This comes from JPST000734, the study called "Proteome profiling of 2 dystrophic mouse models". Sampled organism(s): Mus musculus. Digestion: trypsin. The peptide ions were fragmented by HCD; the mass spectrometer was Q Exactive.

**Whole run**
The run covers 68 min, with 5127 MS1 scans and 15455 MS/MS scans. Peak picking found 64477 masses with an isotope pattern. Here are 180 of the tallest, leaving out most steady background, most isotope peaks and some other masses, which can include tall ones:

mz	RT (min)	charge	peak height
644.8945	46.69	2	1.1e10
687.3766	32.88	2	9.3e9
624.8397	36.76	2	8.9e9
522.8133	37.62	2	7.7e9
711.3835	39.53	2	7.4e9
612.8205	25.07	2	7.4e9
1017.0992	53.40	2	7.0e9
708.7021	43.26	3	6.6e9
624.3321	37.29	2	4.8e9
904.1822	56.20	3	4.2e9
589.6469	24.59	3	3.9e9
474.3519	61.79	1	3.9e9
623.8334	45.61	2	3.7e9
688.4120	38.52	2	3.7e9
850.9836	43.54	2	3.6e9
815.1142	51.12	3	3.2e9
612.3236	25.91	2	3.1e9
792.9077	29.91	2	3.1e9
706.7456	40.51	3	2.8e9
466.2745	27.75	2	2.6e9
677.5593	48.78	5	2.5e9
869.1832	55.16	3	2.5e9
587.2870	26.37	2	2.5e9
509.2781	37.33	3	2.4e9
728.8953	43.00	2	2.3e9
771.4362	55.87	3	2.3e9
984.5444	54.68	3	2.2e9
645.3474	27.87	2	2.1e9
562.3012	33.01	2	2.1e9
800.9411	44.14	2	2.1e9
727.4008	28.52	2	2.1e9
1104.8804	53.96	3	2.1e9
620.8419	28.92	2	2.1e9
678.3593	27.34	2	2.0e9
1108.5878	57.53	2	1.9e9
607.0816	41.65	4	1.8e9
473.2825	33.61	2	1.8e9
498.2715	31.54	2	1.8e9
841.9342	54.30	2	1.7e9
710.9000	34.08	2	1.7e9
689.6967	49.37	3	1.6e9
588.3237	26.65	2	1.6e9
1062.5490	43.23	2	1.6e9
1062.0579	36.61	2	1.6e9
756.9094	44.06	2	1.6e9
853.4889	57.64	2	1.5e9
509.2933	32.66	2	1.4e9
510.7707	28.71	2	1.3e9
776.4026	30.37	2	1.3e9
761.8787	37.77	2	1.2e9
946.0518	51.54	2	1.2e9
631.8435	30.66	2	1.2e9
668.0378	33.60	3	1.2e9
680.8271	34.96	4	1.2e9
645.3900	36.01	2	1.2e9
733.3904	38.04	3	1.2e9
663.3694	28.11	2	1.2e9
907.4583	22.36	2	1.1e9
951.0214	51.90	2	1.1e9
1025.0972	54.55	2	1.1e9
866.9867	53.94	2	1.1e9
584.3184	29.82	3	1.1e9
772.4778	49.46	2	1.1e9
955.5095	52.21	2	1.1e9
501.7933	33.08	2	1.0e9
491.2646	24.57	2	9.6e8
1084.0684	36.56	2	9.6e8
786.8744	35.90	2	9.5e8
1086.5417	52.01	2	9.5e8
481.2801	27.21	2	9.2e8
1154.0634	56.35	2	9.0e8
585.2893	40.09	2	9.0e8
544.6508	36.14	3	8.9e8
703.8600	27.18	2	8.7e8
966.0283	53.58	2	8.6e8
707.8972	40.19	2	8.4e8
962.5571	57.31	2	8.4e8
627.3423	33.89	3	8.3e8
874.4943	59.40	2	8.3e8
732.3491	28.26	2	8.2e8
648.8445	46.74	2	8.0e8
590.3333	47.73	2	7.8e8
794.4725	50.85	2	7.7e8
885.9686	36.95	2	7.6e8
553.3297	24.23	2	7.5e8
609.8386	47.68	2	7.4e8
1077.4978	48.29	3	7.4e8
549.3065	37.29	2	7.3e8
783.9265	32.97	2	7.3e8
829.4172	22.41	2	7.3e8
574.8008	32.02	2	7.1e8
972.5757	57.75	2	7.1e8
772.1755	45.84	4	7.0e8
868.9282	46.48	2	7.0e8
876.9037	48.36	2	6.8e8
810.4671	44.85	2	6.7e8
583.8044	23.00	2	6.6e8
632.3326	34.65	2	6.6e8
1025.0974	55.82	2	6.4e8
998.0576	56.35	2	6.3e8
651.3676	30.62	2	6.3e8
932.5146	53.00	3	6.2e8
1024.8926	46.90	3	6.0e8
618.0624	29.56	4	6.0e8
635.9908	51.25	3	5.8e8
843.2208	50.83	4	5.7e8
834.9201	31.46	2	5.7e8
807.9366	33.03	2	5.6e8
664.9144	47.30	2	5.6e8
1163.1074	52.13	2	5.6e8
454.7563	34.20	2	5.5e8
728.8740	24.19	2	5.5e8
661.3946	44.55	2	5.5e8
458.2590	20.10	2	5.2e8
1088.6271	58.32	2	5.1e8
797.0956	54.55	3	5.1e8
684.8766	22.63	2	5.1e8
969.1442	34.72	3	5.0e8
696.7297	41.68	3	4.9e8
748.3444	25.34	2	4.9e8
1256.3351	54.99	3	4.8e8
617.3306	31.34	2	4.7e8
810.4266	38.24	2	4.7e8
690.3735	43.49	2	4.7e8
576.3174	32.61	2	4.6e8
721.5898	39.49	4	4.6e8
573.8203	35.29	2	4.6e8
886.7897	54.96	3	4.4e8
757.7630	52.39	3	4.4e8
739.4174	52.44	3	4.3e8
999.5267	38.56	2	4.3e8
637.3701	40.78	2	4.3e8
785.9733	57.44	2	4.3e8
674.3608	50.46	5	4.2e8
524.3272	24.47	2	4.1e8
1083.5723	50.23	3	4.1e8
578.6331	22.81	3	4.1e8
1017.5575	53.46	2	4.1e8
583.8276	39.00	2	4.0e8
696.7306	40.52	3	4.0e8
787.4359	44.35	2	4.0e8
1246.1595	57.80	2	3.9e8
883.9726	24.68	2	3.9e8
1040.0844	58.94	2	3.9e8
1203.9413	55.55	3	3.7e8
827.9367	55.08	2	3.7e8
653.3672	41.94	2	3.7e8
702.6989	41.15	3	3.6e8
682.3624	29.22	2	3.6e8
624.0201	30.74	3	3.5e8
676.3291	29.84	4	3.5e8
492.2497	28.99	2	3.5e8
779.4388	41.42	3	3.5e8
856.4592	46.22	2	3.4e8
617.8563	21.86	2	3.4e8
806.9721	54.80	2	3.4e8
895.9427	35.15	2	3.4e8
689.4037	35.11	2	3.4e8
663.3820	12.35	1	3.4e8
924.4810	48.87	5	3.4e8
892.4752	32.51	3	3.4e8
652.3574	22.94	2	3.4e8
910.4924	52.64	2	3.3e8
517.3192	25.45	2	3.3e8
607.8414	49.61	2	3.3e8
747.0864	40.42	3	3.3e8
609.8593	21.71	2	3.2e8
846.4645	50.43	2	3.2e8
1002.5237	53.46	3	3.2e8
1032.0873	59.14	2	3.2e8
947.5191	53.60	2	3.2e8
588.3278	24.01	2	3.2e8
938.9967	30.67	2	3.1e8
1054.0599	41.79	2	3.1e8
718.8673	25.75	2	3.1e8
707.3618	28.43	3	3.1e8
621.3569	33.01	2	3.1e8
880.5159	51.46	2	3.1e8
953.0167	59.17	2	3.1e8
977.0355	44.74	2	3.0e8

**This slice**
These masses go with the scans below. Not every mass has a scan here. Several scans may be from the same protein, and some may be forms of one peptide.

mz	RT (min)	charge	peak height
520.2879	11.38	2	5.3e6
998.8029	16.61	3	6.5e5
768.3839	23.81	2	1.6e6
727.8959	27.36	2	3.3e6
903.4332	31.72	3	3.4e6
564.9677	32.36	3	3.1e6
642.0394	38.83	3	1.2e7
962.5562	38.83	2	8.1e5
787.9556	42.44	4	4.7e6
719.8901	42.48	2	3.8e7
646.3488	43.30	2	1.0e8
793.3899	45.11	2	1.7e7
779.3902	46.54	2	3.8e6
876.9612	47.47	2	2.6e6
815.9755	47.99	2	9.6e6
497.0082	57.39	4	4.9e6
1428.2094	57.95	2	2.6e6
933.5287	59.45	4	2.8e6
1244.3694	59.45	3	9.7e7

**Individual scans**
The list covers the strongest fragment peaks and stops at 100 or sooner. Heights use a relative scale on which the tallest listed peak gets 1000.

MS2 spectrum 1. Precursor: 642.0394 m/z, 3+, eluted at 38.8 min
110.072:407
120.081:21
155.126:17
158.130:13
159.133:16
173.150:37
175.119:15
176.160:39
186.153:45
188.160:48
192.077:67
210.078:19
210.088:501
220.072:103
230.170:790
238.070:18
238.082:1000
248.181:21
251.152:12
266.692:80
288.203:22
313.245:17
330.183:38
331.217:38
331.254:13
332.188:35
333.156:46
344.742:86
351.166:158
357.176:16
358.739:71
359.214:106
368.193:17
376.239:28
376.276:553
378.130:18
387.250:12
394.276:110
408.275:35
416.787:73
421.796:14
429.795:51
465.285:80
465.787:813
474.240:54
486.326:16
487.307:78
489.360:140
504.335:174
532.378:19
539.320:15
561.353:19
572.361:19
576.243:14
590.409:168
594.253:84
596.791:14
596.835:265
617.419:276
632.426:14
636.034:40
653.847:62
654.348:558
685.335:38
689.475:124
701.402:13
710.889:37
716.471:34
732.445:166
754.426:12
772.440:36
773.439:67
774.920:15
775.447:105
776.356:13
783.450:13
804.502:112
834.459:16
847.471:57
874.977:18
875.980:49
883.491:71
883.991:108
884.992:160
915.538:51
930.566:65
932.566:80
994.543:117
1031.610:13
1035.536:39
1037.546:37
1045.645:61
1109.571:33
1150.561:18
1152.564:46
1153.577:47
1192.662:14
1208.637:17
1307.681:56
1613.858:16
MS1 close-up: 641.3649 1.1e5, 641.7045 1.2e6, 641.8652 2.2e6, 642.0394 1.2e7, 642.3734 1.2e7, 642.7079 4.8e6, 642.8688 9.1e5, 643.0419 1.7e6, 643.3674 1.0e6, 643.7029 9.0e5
Peak identities: 376.276 (y1); 504.335 (y2); 617.419 (y3); 732.445 (y4); 847.471 (y5); 994.543 (y6); 1109.571 (y7); 1208.637 (y8); 783.450 (y9^2+); 359.214 (b1); 716.471 (b2); 358.739 (b2^2+); 408.275 (b3^2+); 930.566 (b4); 465.787 (b4^2+); 539.320 (b5^2+); 1192.662 (b6); 596.835 (b6^2+); 1307.681 (b7); 654.348 (b7^2+); 710.889 (b8^2+); 774.920 (b9^2+); 486.326 (y2-18); 487.307 (y2-17); 331.217 (a1); 636.034 (precursor-18^3+); 357.176 (internal DIQ); 378.130 (internal DFD); 572.361 (internal K[TMT6plex]VD); 120.081 (F immonium); 230.170 (whole tag)
Assignment: [TMT6plex]-EK[TMT6plex]VDFDDIQK[TMT6plex], 99%
Source protein: Troponin T, fast skeletal muscle (Tnnt3, Q9QZ47)

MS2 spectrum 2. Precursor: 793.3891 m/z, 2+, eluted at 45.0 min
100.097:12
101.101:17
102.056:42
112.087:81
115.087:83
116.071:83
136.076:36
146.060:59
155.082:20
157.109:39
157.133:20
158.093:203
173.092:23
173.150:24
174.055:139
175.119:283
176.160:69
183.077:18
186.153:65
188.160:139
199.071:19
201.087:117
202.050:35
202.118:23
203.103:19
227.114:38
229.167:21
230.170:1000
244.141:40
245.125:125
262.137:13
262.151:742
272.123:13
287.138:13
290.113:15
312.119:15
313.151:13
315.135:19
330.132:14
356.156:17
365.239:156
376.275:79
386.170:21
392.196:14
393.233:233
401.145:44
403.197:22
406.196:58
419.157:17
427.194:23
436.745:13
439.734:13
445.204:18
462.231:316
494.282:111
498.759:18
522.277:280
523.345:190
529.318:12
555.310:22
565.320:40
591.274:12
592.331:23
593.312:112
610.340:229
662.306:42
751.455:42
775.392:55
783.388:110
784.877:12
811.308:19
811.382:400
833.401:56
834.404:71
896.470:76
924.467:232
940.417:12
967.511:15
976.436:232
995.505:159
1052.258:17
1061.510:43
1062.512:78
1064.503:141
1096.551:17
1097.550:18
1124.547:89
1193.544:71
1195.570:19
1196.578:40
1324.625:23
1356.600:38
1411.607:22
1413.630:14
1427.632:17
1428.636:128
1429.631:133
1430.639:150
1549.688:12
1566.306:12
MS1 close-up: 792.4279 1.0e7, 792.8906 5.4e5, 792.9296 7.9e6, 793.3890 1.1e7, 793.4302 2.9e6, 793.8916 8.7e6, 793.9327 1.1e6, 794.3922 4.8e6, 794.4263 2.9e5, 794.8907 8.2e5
Peak identities: 175.119 (y1); 262.151 (y2); 462.231 (y4); 591.274 (y5); 662.306 (y6); 775.392 (y7); 1064.503 (y9); 1193.544 (y10); 393.233 (b1); 522.277 (b2); 593.312 (b3); 811.382 (b4); 924.467 (b5); 995.505 (b6); 1124.547 (b7); 1324.625 (b9); 157.109 (y1-18); 158.093 (y1-17); 244.141 (y2-18); 245.125 (y2-17); 445.204 (y4-17); 287.138 (y5-18^2+); 976.436 (y8-17); 365.239 (a1); 494.282 (a2); 565.320 (a3); 783.388 (a4); 896.470 (a5); 967.511 (a6); 1096.551 (a7); 784.877 (precursor-17^2+); 173.092 (internal EA-28); 183.077 (internal EA-18); 201.087 (internal EA); 272.123 (internal AEA); 290.113 (internal AW[Dioxidation]); 312.119 (internal EAE-18); 330.132 (internal EAE); 401.145 (internal EAW[Dioxidation]-18); 403.197 (internal AW[Dioxidation]L); 419.157 (internal EAW[Dioxidation]); 102.056 (E immonium); 112.087 (R-17 immonium); 136.076 (Y immonium); 230.170 (whole tag); 1097.550 (a7 13C)
Assignment: [TMT6plex]-YEAW[Dioxidation]LAEAESR, 90%
Source protein: Cdc42-interacting protein 4 (Trip10, Q8CJ53)

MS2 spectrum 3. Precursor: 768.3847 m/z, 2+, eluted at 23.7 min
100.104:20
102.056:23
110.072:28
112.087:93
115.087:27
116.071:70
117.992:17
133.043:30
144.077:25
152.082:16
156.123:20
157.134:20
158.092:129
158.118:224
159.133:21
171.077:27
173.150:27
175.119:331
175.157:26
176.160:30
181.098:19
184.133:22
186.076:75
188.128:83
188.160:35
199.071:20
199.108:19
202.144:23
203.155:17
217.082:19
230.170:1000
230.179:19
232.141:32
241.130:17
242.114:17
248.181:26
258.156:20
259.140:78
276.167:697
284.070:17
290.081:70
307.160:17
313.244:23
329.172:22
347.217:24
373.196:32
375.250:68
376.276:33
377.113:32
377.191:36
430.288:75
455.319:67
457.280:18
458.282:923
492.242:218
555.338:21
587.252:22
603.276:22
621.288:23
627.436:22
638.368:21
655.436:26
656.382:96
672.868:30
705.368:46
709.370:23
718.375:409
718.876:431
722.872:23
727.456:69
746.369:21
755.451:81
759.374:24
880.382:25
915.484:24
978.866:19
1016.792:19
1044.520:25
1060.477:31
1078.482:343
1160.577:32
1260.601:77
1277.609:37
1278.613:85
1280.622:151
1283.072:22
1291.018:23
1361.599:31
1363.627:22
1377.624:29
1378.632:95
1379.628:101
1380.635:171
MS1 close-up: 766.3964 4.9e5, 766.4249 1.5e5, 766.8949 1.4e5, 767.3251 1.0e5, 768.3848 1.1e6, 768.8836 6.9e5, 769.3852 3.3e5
Peak identities: 175.119 (y1); 276.167 (y2); 492.242 (y4); 621.288 (y5); 880.382 (y7); 1078.482 (y9); 458.282 (b1); 555.338 (b2); 656.382 (b3); 755.451 (b4); 915.484 (b5); 1044.520 (b6); 1260.601 (b8); 158.092 (y1-17); 258.156 (y2-18); 259.140 (y2-17); 603.276 (y5-18); 1060.477 (y9-18); 638.368 (b3-18); 430.288 (a1); 727.456 (a4); 759.374 (precursor-18^2+); 181.098 (internal PT-18); 199.071 (internal ES-18); 199.108 (internal PT); 217.082 (internal ES); 290.081 (internal C[Carbamidomethyl]E); 377.113 (internal C[Carbamidomethyl]ES); 587.252 (internal PTVC[Carbamidomethyl]E); 102.056 (E immonium); 112.087 (R-17 immonium); 133.043 (C(cam) immonium); 230.170 (whole tag)
Assignment: [TMT6plex]-K[Succinyl]PTVC[Carbamidomethyl]ESETR, 90%
Source protein: Striated muscle-specific serine/threonine-protein kinase (Speg, Q62407)

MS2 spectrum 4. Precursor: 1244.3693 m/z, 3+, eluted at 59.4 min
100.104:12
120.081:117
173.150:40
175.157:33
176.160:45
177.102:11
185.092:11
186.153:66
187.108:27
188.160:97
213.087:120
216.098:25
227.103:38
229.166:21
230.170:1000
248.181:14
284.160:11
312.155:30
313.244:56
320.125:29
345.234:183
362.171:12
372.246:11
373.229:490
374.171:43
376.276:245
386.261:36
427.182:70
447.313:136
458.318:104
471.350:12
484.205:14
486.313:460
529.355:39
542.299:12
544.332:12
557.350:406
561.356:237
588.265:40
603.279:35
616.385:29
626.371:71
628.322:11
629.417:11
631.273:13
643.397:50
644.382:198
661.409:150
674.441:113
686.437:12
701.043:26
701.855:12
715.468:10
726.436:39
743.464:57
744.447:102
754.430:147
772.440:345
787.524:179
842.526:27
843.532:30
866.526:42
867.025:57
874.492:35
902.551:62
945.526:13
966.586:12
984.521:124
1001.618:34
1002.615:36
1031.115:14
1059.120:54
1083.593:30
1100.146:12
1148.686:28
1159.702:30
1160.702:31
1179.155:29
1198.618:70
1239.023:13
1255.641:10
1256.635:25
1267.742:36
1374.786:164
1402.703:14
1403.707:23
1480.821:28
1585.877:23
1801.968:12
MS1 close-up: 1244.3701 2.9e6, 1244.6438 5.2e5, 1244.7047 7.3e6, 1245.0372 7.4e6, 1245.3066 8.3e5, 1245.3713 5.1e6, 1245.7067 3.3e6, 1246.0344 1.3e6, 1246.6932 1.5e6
Peak identities: 376.276 (y1); 447.313 (y2); 561.356 (y3); 674.441 (y4); 787.524 (y5); 902.551 (y6); 1001.618 (y7); 1148.686 (y8); 1374.786 (y10); 866.526 (y11^2+); 966.586 (y13^2+); 1059.120 (y16^2+); 373.229 (b1); 486.313 (b2); 557.350 (b3); 644.382 (b4); 772.440 (b5); 984.521 (b7); 1083.593 (b8); 1198.618 (b9); 1255.641 (b10); 1402.703 (b11); 1179.155 (b19^2+); 1585.877 (b26^2+); 544.332 (y3-17); 1100.146 (y17-17^2+); 626.371 (b4-18); 754.430 (b5-18); 345.234 (a1); 458.318 (a2); 529.355 (a3); 616.385 (a4); 744.447 (a5); 185.092 (internal PD-28); 213.087 (internal PD); 216.098 (internal SQ); 227.103 (internal PE); 312.155 (internal PDV); 320.125 (internal DGF); 362.171 (internal FVD); 374.171 (internal PEF); 427.182 (internal PDVD); 471.350 (internal LK[TMT6plex]); 484.205 (internal PDVDG); 588.265 (internal PEFVD); 629.417 (internal ASLK[TMT6plex]); 631.273 (internal PDVDGF); 120.081 (F immonium); 230.170 (whole tag); 867.025 (y11^2+ 13C); 1002.615 (y7 13C); 1403.707 (b11 13C)
Assignment: [TMT6plex]-E[Methyl]LASQPDVDGFLVGGASLK[TMT6plex]PEFVDIINAK[TMT6plex], 90%
Source protein: Triosephosphate isomerase (Tpi1, P17751)

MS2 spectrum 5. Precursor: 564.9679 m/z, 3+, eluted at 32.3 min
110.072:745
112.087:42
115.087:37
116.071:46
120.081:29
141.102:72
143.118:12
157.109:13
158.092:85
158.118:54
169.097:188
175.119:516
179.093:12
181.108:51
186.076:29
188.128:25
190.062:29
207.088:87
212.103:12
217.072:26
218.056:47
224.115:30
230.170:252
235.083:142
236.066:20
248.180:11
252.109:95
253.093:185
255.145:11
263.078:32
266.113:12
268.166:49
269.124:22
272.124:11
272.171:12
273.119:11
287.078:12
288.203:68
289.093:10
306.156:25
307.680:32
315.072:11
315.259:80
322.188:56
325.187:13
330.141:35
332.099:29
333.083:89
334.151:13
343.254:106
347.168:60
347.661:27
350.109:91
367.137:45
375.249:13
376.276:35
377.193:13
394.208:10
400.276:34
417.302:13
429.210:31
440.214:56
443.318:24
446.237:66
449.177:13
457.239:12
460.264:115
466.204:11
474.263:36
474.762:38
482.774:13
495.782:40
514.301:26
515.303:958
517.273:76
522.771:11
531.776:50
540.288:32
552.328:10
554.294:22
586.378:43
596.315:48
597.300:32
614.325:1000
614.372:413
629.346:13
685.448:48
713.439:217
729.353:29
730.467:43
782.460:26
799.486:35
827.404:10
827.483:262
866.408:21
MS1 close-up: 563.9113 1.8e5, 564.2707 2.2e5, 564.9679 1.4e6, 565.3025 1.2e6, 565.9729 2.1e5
Peak identities: 175.119 (y1); 347.168 (y3); 446.237 (y4); 517.273 (y5); 614.325 (y6); 729.353 (y7); 866.408 (y8); 343.254 (b1); 400.276 (b2); 515.303 (b3); 614.372 (b4); 713.439 (b5); 827.483 (b6); 482.774 (b7^2+); 540.288 (b8^2+); 157.109 (y1-18); 158.092 (y1-17); 273.119 (y2-17); 330.141 (y3-17); 429.210 (y4-17); 596.315 (y6-18); 597.300 (y6-17); 474.263 (b7-17^2+); 531.776 (b8-17^2+); 315.259 (a1); 586.378 (a4); 685.448 (a5); 799.486 (a6); 141.102 (internal PA-28); 169.097 (internal PA); 224.115 (internal NH-28); 252.109 (internal NH); 253.093 (internal HD); 268.166 (internal PAV); 272.124 (internal GDV); 325.187 (internal PAVG); 367.137 (internal NHD); 440.214 (internal PAVGD); 466.204 (internal VNHD); 110.072 (H immonium); 112.087 (R-17 immonium); 230.170 (whole tag); 474.762 (b7-17^2+ 13C)
Assignment: [TMT6plex]-IGDVVNHDPAVGDR, 99%
Source protein: Glycogen phosphorylase, muscle form (Pygm, Q9WUB3)

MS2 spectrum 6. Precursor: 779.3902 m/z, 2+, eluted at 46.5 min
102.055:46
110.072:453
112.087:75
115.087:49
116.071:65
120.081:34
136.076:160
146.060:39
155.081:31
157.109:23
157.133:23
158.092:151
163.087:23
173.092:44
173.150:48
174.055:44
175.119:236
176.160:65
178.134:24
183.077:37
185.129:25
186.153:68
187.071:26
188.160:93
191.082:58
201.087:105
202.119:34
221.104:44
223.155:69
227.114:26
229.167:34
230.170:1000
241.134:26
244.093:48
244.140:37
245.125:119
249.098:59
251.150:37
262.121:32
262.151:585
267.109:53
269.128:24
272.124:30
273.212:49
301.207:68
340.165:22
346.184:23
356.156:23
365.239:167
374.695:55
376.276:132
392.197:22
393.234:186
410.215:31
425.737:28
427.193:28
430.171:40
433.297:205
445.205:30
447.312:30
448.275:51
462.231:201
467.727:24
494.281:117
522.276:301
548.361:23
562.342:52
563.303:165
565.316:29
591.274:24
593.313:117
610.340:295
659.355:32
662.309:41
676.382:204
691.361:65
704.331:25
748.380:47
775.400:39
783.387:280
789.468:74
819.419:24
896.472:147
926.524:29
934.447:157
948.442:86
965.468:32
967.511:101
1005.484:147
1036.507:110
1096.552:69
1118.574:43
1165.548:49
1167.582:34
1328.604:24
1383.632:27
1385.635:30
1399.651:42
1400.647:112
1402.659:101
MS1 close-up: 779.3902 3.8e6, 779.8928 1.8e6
Compared with scan 2, this peptide measures about 28.00 Da lighter. Recurring here: that scan's b2, b3, y1, y2, y4, y5, y6 and y7. Moved by the same mass: scan 2's b4 to 783.387, b5 to 896.472, b6 to 967.511, b7 to 1096.552, y9 to 1036.507.
Peak identities: 175.119 (y1); 262.151 (y2); 462.231 (y4); 591.274 (y5); 662.309 (y6); 775.400 (y7); 965.468 (y8); 1036.507 (y9); 1165.548 (y10); 393.234 (b1); 522.276 (b2); 593.313 (b3); 783.387 (b4); 896.472 (b5); 967.511 (b6); 1096.552 (b7); 1167.582 (b8); 157.109 (y1-18); 158.092 (y1-17); 244.140 (y2-18); 245.125 (y2-17); 445.205 (y4-17); 948.442 (y8-17); 365.239 (a1); 494.281 (a2); 565.316 (a3); 272.124 (internal AEA); 102.055 (E immonium); 112.087 (R-17 immonium); 136.076 (Y immonium); 230.170 (whole tag)
Assignment: [TMT6plex]-YEAW[Trp->Kynurenin]LAEAESR, 90%
Source protein: Cdc42-interacting protein 4 (Trip10, Q8CJ53)

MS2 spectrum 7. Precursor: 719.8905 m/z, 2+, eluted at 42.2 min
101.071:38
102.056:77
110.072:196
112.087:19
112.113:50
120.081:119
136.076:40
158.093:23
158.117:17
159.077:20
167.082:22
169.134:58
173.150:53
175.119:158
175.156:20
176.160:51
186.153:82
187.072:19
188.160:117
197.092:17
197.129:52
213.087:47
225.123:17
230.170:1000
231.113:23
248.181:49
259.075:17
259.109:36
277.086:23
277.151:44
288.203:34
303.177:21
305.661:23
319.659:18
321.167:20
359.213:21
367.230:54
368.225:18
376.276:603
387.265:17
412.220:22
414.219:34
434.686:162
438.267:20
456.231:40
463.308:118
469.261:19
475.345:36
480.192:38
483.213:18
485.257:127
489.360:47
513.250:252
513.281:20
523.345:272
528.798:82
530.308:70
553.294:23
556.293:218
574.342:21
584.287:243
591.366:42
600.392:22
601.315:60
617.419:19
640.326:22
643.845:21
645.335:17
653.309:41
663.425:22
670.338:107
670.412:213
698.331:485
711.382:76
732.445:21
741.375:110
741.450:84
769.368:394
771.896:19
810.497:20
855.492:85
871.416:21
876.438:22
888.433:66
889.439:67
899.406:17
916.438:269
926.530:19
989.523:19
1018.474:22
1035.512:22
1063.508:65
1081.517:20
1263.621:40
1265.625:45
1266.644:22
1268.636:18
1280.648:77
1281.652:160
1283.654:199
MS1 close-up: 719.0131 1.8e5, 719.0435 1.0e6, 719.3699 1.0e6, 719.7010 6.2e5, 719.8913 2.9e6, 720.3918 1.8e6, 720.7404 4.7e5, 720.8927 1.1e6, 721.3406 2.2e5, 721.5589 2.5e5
Peak identities: 376.276 (y1); 523.345 (y2); 670.412 (y3); 741.450 (y4); 855.492 (y5); 926.530 (y6); 456.231 (b2); 513.250 (b3); 584.287 (b4); 698.331 (b5); 769.368 (b6); 916.438 (b7); 1063.508 (b8); 899.406 (b7-17); 485.257 (a3); 556.293 (a4); 670.338 (a5); 741.375 (a6); 1035.512 (a8); 711.382 (precursor-17^2+); 159.077 (internal EG-28); 187.072 (internal EG); 102.056 (E immonium); 120.081 (F immonium); 230.170 (whole tag)
Assignment: [TMT6plex]-D[Dehydrated]EGANAFFK[TMT6plex], 80% or [TMT6plex]-DE[Dehydrated]GANAFFK[TMT6plex], 10%
Positional isomers that this scan does not fully resolve.
Source protein: ADP/ATP translocase 1 (Slc25a4, P48962)

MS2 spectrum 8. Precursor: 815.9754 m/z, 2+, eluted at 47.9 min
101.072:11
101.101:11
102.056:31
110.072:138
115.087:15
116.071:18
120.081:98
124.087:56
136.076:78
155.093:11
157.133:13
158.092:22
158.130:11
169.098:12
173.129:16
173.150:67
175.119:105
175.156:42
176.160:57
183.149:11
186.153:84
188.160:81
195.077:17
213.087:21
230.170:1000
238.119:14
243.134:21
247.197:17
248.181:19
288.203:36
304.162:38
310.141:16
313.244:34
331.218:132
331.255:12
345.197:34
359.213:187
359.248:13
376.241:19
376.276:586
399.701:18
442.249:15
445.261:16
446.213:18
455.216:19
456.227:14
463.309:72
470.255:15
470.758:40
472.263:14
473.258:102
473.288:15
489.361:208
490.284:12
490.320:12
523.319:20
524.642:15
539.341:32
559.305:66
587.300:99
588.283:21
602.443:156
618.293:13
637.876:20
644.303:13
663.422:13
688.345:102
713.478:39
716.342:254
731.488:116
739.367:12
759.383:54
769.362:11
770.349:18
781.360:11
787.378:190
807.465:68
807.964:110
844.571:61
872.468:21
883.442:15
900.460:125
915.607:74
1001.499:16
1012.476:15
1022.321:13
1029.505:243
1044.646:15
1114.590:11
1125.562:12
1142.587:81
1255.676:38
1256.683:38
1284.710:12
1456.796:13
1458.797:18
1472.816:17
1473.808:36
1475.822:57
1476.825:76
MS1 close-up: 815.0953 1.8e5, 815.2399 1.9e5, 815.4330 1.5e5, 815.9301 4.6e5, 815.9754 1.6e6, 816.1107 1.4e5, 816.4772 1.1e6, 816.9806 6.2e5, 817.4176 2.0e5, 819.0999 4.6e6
Peak identities: 376.276 (y1); 489.361 (y2); 602.443 (y3); 731.488 (y4); 844.571 (y5); 915.607 (y6); 1044.646 (y7); 359.213 (b1); 473.258 (b2); 587.300 (b3); 716.342 (b4); 787.378 (b5); 900.460 (b6); 1029.505 (b7); 1142.587 (b8); 1255.676 (b9); 359.248 (y1-17); 713.478 (y4-18); 456.227 (b2-17); 769.362 (b5-18); 770.349 (b5-17); 883.442 (b6-17); 1012.476 (b7-17); 1125.562 (b8-17); 331.218 (a1); 445.261 (a2); 559.305 (a3); 688.345 (a4); 759.383 (a5); 872.468 (a6); 1114.590 (a8); 807.465 (precursor-17^2+); 243.134 (internal LE); 102.056 (E immonium); 230.170 (whole tag); 807.964 (precursor-17^2+ 13C); 1256.683 (b9 13C)
Assignment: [TMT6plex]-ENNEALELLK[TMT6plex], 99%
Source protein: Beta-enolase (Eno3, P21550)

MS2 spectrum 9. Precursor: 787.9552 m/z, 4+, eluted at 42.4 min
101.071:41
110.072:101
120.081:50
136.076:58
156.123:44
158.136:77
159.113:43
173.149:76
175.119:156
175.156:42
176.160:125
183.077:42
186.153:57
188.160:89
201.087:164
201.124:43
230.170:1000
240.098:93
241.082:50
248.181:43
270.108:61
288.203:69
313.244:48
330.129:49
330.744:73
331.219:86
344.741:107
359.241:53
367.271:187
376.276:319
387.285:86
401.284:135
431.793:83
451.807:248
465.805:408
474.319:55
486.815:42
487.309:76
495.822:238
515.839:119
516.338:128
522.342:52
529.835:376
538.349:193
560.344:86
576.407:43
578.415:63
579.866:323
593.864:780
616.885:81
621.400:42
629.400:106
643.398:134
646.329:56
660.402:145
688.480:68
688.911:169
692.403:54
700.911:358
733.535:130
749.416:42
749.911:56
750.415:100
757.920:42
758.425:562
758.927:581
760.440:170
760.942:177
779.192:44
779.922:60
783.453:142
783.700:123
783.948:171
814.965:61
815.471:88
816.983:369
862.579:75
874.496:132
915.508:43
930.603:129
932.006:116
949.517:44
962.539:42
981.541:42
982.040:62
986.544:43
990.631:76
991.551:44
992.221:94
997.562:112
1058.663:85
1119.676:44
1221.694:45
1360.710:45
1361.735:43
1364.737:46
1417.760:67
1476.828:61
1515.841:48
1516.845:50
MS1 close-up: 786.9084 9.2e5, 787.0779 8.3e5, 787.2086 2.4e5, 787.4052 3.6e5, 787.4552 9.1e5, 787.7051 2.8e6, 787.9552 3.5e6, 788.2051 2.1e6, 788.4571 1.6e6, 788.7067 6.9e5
Peak identities: none
Assignment: unidentified

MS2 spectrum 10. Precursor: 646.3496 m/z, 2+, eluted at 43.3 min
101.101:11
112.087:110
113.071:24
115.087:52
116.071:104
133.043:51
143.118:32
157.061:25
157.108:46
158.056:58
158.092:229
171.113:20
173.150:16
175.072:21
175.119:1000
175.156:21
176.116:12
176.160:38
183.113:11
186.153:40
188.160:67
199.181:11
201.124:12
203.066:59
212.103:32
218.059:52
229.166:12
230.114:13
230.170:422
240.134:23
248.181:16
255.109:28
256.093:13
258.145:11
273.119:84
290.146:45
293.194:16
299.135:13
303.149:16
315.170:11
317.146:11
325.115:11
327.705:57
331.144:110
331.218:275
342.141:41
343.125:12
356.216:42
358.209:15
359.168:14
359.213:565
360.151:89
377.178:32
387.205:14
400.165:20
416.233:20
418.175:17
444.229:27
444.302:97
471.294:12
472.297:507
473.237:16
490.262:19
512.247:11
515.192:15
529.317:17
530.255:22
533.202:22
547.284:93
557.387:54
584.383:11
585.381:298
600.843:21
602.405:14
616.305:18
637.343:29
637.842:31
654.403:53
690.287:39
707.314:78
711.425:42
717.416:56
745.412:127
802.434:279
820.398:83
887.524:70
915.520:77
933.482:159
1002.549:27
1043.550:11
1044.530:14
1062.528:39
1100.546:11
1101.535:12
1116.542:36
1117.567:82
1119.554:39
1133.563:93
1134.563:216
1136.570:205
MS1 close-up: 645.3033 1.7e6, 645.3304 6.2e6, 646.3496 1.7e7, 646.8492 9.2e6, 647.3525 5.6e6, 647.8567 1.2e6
Peak identities: 175.119 (y1); 290.146 (y2); 377.178 (y3); 490.262 (y4); 547.284 (y5); 707.314 (y6); 820.398 (y7); 933.482 (y8); 359.213 (b1); 472.297 (b2); 585.381 (b3); 745.412 (b4); 802.434 (b5); 915.520 (b6); 1002.549 (b7); 1117.567 (b8); 157.108 (y1-18); 158.092 (y1-17); 273.119 (y2-17); 359.168 (y3-18); 360.151 (y3-17); 473.237 (y4-17); 530.255 (y5-17); 690.287 (y6-17); 331.218 (a1); 444.302 (a2); 557.387 (a3); 717.416 (a4); 887.524 (a6); 637.343 (precursor-18^2+); 143.118 (internal GL-28); 171.113 (internal GL); 175.072 (internal SD-28); 183.113 (internal LS-18); 201.124 (internal LS); 203.066 (internal SD); 218.059 (internal C[Carbamidomethyl]G); 240.134 (internal GLS-18); 258.145 (internal GLS); 331.144 (internal LC[Carbamidomethyl]G); 387.205 (internal LLC[Carbamidomethyl]); 418.175 (internal C[Carbamidomethyl]GLS); 444.229 (internal LLC[Carbamidomethyl]G); 112.087 (R-17 immonium); 133.043 (C(cam) immonium); 230.170 (whole tag); 637.842 (precursor-18^2+ 13C)
Assignment: [TMT6plex]-ELLC[Carbamidomethyl]GLSDR, 99%
Source protein: Striated muscle-specific serine/threonine-protein kinase (Speg, Q62407)

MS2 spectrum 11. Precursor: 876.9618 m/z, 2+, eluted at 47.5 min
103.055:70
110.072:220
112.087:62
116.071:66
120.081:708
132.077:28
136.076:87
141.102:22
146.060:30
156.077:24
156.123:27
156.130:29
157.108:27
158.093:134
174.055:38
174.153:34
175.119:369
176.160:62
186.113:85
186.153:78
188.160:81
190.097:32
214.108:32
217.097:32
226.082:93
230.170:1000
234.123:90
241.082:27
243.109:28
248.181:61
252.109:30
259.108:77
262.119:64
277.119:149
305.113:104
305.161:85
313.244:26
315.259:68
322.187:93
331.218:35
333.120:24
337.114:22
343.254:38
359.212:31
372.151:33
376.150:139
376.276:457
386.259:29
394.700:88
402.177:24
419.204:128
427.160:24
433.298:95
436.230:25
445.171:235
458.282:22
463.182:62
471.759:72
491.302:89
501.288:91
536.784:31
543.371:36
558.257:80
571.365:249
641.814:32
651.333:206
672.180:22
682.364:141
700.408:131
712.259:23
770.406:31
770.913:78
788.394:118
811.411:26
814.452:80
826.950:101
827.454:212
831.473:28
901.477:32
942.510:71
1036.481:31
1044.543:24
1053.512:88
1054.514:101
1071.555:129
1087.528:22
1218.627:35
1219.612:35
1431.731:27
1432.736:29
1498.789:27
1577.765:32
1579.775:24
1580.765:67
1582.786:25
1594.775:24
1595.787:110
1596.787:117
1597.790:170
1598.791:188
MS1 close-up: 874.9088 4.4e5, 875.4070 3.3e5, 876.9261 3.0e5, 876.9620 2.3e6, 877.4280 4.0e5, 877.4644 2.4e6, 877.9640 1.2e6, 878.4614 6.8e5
Peak identities: 175.119 (y1); 322.187 (y2); 436.230 (y3); 682.364 (y5); 811.411 (y6); 1053.512 (y8); 343.254 (b1); 571.365 (b2); 700.408 (b3); 814.452 (b4); 942.510 (b5); 471.759 (b5^2+); 1071.555 (b6); 1218.627 (b7); 1431.731 (b9); 157.108 (y1-18); 158.093 (y1-17); 305.161 (y2-17); 419.204 (y3-17); 1036.481 (y8-17); 315.259 (a1); 543.371 (a2); 372.151 (internal ENQ); 112.087 (R-17 immonium); 120.081 (F immonium); 230.170 (whole tag); 1054.514 (y8 13C); 1432.736 (b9 13C)
Assignment: [TMT6plex]-LK[Succinyl]ENQEFVNFR, 90%
Source protein: Protein NipSnap homolog 2 (Nipsnap2, O55126)

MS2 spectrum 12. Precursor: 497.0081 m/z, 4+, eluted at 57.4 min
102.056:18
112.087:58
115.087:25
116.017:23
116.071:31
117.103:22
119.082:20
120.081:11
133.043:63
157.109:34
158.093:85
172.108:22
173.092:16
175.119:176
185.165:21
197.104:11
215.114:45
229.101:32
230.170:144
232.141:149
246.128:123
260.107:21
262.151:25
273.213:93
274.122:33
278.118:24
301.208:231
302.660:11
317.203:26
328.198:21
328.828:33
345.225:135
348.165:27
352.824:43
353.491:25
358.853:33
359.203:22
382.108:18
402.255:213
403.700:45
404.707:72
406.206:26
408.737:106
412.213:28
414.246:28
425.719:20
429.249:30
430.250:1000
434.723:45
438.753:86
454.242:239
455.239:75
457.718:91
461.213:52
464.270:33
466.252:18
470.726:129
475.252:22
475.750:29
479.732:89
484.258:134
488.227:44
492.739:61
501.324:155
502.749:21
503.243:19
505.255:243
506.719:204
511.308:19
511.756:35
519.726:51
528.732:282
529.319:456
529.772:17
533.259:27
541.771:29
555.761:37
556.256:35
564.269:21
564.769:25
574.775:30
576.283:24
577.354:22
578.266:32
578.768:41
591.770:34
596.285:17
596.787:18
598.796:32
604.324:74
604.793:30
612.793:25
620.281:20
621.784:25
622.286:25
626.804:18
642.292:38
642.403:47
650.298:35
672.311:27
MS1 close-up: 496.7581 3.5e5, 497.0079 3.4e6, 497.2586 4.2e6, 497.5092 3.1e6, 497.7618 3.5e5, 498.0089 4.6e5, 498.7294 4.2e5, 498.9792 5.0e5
Peak identities: none
Assignment: unidentified

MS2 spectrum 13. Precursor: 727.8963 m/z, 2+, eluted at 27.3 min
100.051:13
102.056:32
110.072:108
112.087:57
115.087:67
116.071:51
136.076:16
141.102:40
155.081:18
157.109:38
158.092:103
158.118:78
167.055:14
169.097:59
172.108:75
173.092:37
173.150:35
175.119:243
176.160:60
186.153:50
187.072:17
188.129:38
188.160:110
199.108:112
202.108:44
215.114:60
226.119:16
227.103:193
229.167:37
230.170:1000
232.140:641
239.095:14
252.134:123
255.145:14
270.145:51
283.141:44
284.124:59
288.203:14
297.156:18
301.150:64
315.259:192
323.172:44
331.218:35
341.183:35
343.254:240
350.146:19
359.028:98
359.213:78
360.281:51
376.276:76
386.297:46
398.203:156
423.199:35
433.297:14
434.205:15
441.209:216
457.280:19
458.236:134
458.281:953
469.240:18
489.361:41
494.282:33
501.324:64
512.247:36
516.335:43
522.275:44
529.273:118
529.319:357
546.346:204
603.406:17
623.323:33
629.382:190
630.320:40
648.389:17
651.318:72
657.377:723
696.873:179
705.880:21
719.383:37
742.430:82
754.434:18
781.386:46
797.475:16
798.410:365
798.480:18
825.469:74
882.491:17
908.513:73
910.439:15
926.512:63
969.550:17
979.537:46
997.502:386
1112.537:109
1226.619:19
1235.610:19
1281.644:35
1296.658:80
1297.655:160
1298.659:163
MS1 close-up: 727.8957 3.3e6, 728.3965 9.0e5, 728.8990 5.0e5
Peak identities: 175.119 (y1); 232.140 (y2); 458.236 (y4); 529.273 (y5); 630.320 (y6); 798.410 (y8); 997.502 (y10); 1112.537 (y11); 343.254 (b1); 458.281 (b2); 529.319 (b3); 657.377 (b4); 754.434 (b5); 825.469 (b6); 926.512 (b7); 157.109 (y1-18); 158.092 (y1-17); 215.114 (y2-17); 441.209 (y4-17); 512.247 (y5-17); 781.386 (y8-17); 979.537 (b8-18); 315.259 (a1); 501.324 (a3); 629.382 (a4); 797.475 (a6); 719.383 (precursor-17^2+); 141.102 (internal PA-28); 155.081 (internal AT-18); 169.097 (internal PA); 173.092 (internal AT); 187.072 (internal DA); 199.108 (internal PE-28); 226.119 (internal QP); 227.103 (internal PE); 252.134 (internal PAT-18); 270.145 (internal PAT); 284.124 (internal PEG); 297.156 (internal AQP); 341.183 (internal PATA); 398.203 (internal QPAT); 102.056 (E immonium); 112.087 (R-17 immonium); 230.170 (whole tag)
Assignment: [TMT6plex]-LDAQPATAPEGR, 99%
Source protein: Tumor necrosis factor alpha-induced protein 2 (Tnfaip2, Q61333)

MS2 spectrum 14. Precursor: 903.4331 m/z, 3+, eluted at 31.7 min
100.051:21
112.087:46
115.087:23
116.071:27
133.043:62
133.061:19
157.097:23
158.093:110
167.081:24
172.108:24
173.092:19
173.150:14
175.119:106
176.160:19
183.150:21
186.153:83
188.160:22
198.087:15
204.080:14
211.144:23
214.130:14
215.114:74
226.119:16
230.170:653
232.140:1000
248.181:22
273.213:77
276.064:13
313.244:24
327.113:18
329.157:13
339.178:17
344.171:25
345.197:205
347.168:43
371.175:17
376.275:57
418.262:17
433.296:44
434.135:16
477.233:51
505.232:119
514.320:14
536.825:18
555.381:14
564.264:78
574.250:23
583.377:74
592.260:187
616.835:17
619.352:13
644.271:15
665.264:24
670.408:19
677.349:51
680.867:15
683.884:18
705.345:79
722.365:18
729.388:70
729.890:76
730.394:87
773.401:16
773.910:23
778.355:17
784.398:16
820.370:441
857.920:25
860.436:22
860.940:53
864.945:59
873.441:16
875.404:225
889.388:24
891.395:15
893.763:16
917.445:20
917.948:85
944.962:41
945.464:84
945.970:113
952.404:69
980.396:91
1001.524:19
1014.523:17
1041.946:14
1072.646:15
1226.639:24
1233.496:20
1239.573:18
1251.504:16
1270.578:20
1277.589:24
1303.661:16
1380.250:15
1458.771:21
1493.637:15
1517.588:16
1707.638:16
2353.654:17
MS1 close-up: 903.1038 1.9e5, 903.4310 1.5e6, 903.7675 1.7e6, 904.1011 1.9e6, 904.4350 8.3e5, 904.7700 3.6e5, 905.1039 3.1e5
Peak identities: 175.119 (y1); 232.140 (y2); 347.168 (y3); 665.264 (y6); 778.355 (y7); 875.404 (y8); 616.835 (y9^2+); 680.867 (y10^2+); 729.388 (y11^2+); 864.945 (y14^2+); 944.962 (y15^2+); 345.197 (b1); 505.232 (b2); 592.260 (b3); 705.345 (b4); 820.370 (b5); 980.396 (b6); 1251.504 (b9); 917.445 (b12^2+); 158.093 (y1-17); 214.130 (y2-18); 215.114 (y2-17); 329.157 (y3-18); 574.250 (b3-18); 1233.496 (b9-18); 477.233 (a2); 564.264 (a3); 677.349 (a4); 952.404 (a6); 183.150 (internal PL-28); 211.144 (internal PL); 226.119 (internal PQ); 276.064 (internal DC[Carbamidomethyl]); 371.175 (internal PLC[Carbamidomethyl]); 434.135 (internal C[Carbamidomethyl]ASD); 583.377 (internal PQK[TMT6plex]); 644.271 (internal PLC[Carbamidomethyl]ASD); 670.408 (internal SPQK[TMT6plex]); 112.087 (R-17 immonium); 133.043 (C(cam) immonium); 230.170 (whole tag); 729.890 (y11^2+ 13C); 730.394 (y11^2+ 13C2); 945.464 (y15^2+ 13C); 945.970 (y15^2+ 13C2)
Assignment: [TMT6plex]-DC[Carbamidomethyl]SLDC[Carbamidomethyl]PSSPQK[TMT6plex]PLC[Carbamidomethyl]ASDGR, 99%
Source protein: SPARC-related modular calcium-binding protein 2 (Smoc2, Q8CD91)

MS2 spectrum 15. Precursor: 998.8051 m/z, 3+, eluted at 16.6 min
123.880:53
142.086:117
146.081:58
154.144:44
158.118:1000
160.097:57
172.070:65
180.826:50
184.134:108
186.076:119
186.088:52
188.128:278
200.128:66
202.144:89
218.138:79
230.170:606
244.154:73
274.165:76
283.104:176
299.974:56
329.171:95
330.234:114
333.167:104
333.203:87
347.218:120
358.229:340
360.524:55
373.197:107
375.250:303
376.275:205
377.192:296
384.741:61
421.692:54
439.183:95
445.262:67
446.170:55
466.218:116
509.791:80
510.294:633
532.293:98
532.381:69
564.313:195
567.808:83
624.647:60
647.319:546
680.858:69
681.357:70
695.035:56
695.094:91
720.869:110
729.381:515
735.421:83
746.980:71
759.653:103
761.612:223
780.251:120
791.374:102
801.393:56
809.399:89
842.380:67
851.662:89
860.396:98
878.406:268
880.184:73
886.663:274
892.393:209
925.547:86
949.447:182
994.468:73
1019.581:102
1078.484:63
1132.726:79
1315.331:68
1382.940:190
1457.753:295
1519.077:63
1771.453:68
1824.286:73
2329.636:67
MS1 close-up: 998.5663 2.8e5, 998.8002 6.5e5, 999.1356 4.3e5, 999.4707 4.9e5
Peak identities: 376.275 (y1); 532.381 (y2); 1019.581 (y8); 510.294 (y8^2+); 567.808 (y9^2+); 680.858 (y11^2+); 1457.753 (y12); 729.381 (y12^2+); 809.399 (y13^2+); 358.229 (b1); 445.262 (b2); 532.293 (b3); 647.319 (b4); 791.374 (b6); 878.406 (b7); 949.447 (b8); 1078.484 (b9); 720.869 (y12-17^2+); 860.396 (b7-18); 330.234 (a1); 439.183 (internal PPED); 230.170 (whole tag); 681.357 (y11^2+ 13C)
Assignment: [TMT6plex]-QSSDSGSAENGQC[Carbamidomethyl]PPEDSSAGANRK[TMT6plex], 99%
Source protein: Zinc phosphodiesterase ELAC protein 2 (Elac2, Q80Y81)

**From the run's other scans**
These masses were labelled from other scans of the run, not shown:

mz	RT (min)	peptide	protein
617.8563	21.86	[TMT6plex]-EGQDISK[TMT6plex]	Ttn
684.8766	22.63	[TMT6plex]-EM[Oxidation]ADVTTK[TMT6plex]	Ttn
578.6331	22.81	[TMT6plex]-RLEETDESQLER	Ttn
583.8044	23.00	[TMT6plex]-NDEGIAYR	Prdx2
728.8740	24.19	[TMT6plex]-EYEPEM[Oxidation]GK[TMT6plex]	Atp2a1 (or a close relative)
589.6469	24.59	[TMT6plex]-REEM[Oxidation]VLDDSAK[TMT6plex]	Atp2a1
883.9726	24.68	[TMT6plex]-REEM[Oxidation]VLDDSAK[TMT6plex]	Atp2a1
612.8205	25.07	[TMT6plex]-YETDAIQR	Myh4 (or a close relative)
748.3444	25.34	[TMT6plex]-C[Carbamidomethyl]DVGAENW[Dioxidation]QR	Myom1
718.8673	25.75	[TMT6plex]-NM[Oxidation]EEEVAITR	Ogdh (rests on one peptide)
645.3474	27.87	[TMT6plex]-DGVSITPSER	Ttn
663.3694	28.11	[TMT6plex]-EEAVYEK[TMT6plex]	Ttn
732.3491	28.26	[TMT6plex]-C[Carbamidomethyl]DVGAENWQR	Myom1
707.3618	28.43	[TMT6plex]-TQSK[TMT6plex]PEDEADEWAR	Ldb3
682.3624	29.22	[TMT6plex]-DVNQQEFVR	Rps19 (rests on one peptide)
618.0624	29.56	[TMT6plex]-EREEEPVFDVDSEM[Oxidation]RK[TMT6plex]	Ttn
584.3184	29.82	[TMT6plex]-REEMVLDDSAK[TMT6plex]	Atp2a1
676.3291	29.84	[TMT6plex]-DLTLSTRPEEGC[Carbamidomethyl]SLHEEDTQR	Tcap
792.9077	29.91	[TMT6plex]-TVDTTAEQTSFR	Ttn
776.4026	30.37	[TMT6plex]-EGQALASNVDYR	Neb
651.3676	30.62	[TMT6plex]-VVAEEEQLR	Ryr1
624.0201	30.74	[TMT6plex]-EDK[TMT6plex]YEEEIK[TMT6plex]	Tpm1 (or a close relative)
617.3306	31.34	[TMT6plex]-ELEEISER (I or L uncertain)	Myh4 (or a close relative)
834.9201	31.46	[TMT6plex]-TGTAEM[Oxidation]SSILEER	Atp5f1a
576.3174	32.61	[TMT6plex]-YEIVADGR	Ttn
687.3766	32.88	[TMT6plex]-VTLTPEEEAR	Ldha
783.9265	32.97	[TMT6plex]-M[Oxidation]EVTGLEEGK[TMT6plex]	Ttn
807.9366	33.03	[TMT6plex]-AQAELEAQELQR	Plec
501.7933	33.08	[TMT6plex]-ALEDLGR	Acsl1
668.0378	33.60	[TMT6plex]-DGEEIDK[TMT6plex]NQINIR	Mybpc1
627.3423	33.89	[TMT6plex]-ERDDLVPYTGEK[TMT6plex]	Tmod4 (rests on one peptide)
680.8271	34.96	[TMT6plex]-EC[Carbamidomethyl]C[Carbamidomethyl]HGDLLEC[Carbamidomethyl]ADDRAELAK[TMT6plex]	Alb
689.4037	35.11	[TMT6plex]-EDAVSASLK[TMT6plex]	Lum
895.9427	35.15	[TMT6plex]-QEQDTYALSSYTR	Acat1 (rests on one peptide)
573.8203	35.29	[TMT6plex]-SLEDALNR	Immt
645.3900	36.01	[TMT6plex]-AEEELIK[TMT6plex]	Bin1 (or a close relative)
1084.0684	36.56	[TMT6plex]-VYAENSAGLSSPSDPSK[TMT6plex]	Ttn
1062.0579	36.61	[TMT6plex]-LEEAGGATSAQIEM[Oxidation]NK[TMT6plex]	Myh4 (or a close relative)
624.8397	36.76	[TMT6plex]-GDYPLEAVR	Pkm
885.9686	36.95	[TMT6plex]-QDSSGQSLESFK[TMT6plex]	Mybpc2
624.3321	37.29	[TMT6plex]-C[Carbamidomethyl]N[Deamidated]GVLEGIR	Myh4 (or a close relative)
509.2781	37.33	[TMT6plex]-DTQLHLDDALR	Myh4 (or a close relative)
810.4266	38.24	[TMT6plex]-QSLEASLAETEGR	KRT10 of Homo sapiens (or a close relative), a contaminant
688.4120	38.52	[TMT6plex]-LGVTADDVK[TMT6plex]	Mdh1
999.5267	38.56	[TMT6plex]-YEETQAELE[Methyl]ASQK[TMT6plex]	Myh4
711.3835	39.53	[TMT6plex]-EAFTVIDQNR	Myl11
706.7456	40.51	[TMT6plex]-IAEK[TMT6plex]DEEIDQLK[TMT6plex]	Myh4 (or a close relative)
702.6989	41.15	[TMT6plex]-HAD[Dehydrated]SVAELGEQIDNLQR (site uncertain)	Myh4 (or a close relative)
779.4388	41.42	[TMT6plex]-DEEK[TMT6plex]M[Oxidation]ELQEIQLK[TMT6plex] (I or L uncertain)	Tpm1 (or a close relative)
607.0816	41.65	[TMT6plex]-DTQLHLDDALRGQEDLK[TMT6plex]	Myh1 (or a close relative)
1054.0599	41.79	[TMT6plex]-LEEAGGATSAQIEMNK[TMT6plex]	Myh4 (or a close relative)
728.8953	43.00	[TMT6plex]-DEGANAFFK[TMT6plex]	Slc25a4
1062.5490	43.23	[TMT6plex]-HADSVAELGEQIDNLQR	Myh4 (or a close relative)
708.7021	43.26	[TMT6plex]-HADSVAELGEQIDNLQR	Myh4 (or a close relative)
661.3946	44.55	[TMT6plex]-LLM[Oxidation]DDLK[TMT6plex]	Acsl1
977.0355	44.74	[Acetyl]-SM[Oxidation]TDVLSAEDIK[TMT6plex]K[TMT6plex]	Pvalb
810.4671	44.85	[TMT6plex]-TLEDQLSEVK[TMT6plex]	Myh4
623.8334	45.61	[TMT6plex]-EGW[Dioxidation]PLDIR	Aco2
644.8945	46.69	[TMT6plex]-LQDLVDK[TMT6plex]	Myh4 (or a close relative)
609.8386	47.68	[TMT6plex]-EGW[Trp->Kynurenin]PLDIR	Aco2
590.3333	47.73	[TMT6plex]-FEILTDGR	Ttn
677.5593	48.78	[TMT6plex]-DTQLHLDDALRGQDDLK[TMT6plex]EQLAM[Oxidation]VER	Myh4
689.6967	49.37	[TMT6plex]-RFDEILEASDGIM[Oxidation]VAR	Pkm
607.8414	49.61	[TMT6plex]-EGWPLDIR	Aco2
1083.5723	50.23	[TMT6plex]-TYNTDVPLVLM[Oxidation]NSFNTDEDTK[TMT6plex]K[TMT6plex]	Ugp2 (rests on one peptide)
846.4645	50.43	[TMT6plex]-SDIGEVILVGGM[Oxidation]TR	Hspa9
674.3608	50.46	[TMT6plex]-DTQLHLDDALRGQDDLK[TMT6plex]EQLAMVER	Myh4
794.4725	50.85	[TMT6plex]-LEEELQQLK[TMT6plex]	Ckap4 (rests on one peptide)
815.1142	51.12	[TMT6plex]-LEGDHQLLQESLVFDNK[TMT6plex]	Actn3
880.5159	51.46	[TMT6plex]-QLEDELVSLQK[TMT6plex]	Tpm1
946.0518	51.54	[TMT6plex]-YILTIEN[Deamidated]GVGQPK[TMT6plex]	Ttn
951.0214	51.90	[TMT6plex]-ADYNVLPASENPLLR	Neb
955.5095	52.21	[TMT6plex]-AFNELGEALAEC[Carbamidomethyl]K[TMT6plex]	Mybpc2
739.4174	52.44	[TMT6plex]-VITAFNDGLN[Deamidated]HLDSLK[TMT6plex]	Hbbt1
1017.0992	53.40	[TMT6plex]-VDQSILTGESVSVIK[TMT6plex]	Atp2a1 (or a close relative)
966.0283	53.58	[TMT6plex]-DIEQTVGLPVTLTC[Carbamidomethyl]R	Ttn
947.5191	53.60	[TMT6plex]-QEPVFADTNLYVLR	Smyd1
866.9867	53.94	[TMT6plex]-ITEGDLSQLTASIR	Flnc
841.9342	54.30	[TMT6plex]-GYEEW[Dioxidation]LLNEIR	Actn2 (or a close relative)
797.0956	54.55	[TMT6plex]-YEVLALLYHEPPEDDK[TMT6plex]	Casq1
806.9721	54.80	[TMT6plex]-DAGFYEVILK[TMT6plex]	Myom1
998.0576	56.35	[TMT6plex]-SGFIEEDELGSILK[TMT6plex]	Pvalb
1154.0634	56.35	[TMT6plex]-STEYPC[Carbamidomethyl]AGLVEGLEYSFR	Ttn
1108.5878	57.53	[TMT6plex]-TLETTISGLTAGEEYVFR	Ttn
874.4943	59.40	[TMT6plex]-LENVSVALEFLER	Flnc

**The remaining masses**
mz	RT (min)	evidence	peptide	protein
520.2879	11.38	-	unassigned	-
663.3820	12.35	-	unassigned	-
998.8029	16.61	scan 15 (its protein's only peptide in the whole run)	[TMT6plex]-QSSDSGSAENGQC[Carbamidomethyl]PPEDSSAGANRK[TMT6plex]	Elac2 (rests on one peptide)
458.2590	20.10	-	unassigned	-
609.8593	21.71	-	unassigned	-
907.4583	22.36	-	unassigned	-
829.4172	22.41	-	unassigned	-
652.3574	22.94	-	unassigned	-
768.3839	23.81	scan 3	[TMT6plex]-K[Succinyl]PTVC[Carbamidomethyl]ESETR	Speg
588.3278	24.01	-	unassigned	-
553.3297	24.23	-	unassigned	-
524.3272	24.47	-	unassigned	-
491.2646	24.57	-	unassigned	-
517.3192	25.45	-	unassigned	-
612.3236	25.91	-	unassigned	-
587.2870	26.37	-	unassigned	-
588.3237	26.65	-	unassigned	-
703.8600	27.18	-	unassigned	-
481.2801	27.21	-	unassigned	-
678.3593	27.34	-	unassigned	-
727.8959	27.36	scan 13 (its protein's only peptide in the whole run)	[TMT6plex]-LDAQPATAPEGR	Tnfaip2 (rests on one peptide)
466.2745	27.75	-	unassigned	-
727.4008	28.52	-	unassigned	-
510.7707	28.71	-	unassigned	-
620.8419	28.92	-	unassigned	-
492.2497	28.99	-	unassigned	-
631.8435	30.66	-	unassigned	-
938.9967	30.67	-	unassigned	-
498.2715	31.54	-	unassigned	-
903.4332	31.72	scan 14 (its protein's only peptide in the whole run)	[TMT6plex]-DC[Carbamidomethyl]SLDC[Carbamidomethyl]PSSPQK[TMT6plex]PLC[Carbamidomethyl]ASDGR	Smoc2 (rests on one peptide)
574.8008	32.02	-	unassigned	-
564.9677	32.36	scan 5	[TMT6plex]-IGDVVNHDPAVGDR	Pygm
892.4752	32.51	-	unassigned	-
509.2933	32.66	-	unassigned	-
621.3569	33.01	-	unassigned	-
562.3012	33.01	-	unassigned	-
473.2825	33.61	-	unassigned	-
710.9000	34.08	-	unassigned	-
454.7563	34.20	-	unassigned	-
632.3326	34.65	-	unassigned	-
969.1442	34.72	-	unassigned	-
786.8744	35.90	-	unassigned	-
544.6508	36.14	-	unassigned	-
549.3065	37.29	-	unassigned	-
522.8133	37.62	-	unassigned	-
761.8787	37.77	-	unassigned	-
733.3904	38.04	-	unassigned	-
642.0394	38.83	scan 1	[TMT6plex]-EK[TMT6plex]VDFDDIQK[TMT6plex]	Tnnt3
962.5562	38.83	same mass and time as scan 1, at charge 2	[TMT6plex]-EK[TMT6plex]VDFDDIQK[TMT6plex]	Tnnt3
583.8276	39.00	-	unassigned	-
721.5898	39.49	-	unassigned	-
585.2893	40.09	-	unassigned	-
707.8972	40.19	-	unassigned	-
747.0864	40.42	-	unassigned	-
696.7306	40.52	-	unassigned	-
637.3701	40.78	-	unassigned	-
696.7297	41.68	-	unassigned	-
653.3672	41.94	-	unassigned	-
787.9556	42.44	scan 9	unassigned	-
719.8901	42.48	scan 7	[TMT6plex]-D[Dehydrated]EGANAFFK[TMT6plex] (site uncertain)	Slc25a4
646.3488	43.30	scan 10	[TMT6plex]-ELLC[Carbamidomethyl]GLSDR	Speg
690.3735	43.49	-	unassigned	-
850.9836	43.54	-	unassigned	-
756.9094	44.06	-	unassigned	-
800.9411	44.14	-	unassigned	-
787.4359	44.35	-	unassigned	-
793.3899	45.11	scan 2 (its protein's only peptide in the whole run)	[TMT6plex]-YEAW[Dioxidation]LAEAESR	Trip10 (rests on one peptide)
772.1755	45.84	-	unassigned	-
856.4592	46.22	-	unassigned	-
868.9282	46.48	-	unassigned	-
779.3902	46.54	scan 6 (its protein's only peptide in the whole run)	[TMT6plex]-YEAW[Trp->Kynurenin]LAEAESR	Trip10 (rests on one peptide)
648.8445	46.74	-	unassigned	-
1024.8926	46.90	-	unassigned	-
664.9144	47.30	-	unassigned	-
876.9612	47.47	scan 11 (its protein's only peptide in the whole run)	[TMT6plex]-LK[Succinyl]ENQEFVNFR	Nipsnap2 (rests on one peptide)
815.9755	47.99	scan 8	[TMT6plex]-ENNEALELLK[TMT6plex]	Eno3
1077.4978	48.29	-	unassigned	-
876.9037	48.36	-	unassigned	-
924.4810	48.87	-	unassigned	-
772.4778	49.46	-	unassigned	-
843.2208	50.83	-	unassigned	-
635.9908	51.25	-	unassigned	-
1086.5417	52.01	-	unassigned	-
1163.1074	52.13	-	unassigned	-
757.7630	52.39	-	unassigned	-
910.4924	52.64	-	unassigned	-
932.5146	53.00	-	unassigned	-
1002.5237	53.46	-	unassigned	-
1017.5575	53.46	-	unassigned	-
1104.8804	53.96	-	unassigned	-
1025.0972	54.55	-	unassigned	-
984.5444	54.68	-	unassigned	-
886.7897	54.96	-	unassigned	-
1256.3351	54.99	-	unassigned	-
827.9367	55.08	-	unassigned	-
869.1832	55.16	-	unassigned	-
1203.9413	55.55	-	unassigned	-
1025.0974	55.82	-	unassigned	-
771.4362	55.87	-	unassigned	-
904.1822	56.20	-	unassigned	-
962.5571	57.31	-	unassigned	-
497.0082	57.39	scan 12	unassigned	-
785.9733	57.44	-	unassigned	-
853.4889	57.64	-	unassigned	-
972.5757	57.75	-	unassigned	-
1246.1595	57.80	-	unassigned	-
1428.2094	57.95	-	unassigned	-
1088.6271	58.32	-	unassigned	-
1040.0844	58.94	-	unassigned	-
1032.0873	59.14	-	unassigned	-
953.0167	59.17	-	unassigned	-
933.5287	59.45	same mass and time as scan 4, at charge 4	[TMT6plex]-E[Methyl]LASQPDVDGFLVGGASLK[TMT6plex]PEFVDIINAK[TMT6plex]	Tpi1
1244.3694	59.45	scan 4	[TMT6plex]-E[Methyl]LASQPDVDGFLVGGASLK[TMT6plex]PEFVDIINAK[TMT6plex]	Tpi1
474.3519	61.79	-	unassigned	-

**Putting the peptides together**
- Scans 3 and 10: 2 peptides of Striated muscle-specific serine/threonine-protein kinase (Speg, Q62407). These scans cover residues 1693-1702 and 3041-3049 of its 3262 residues.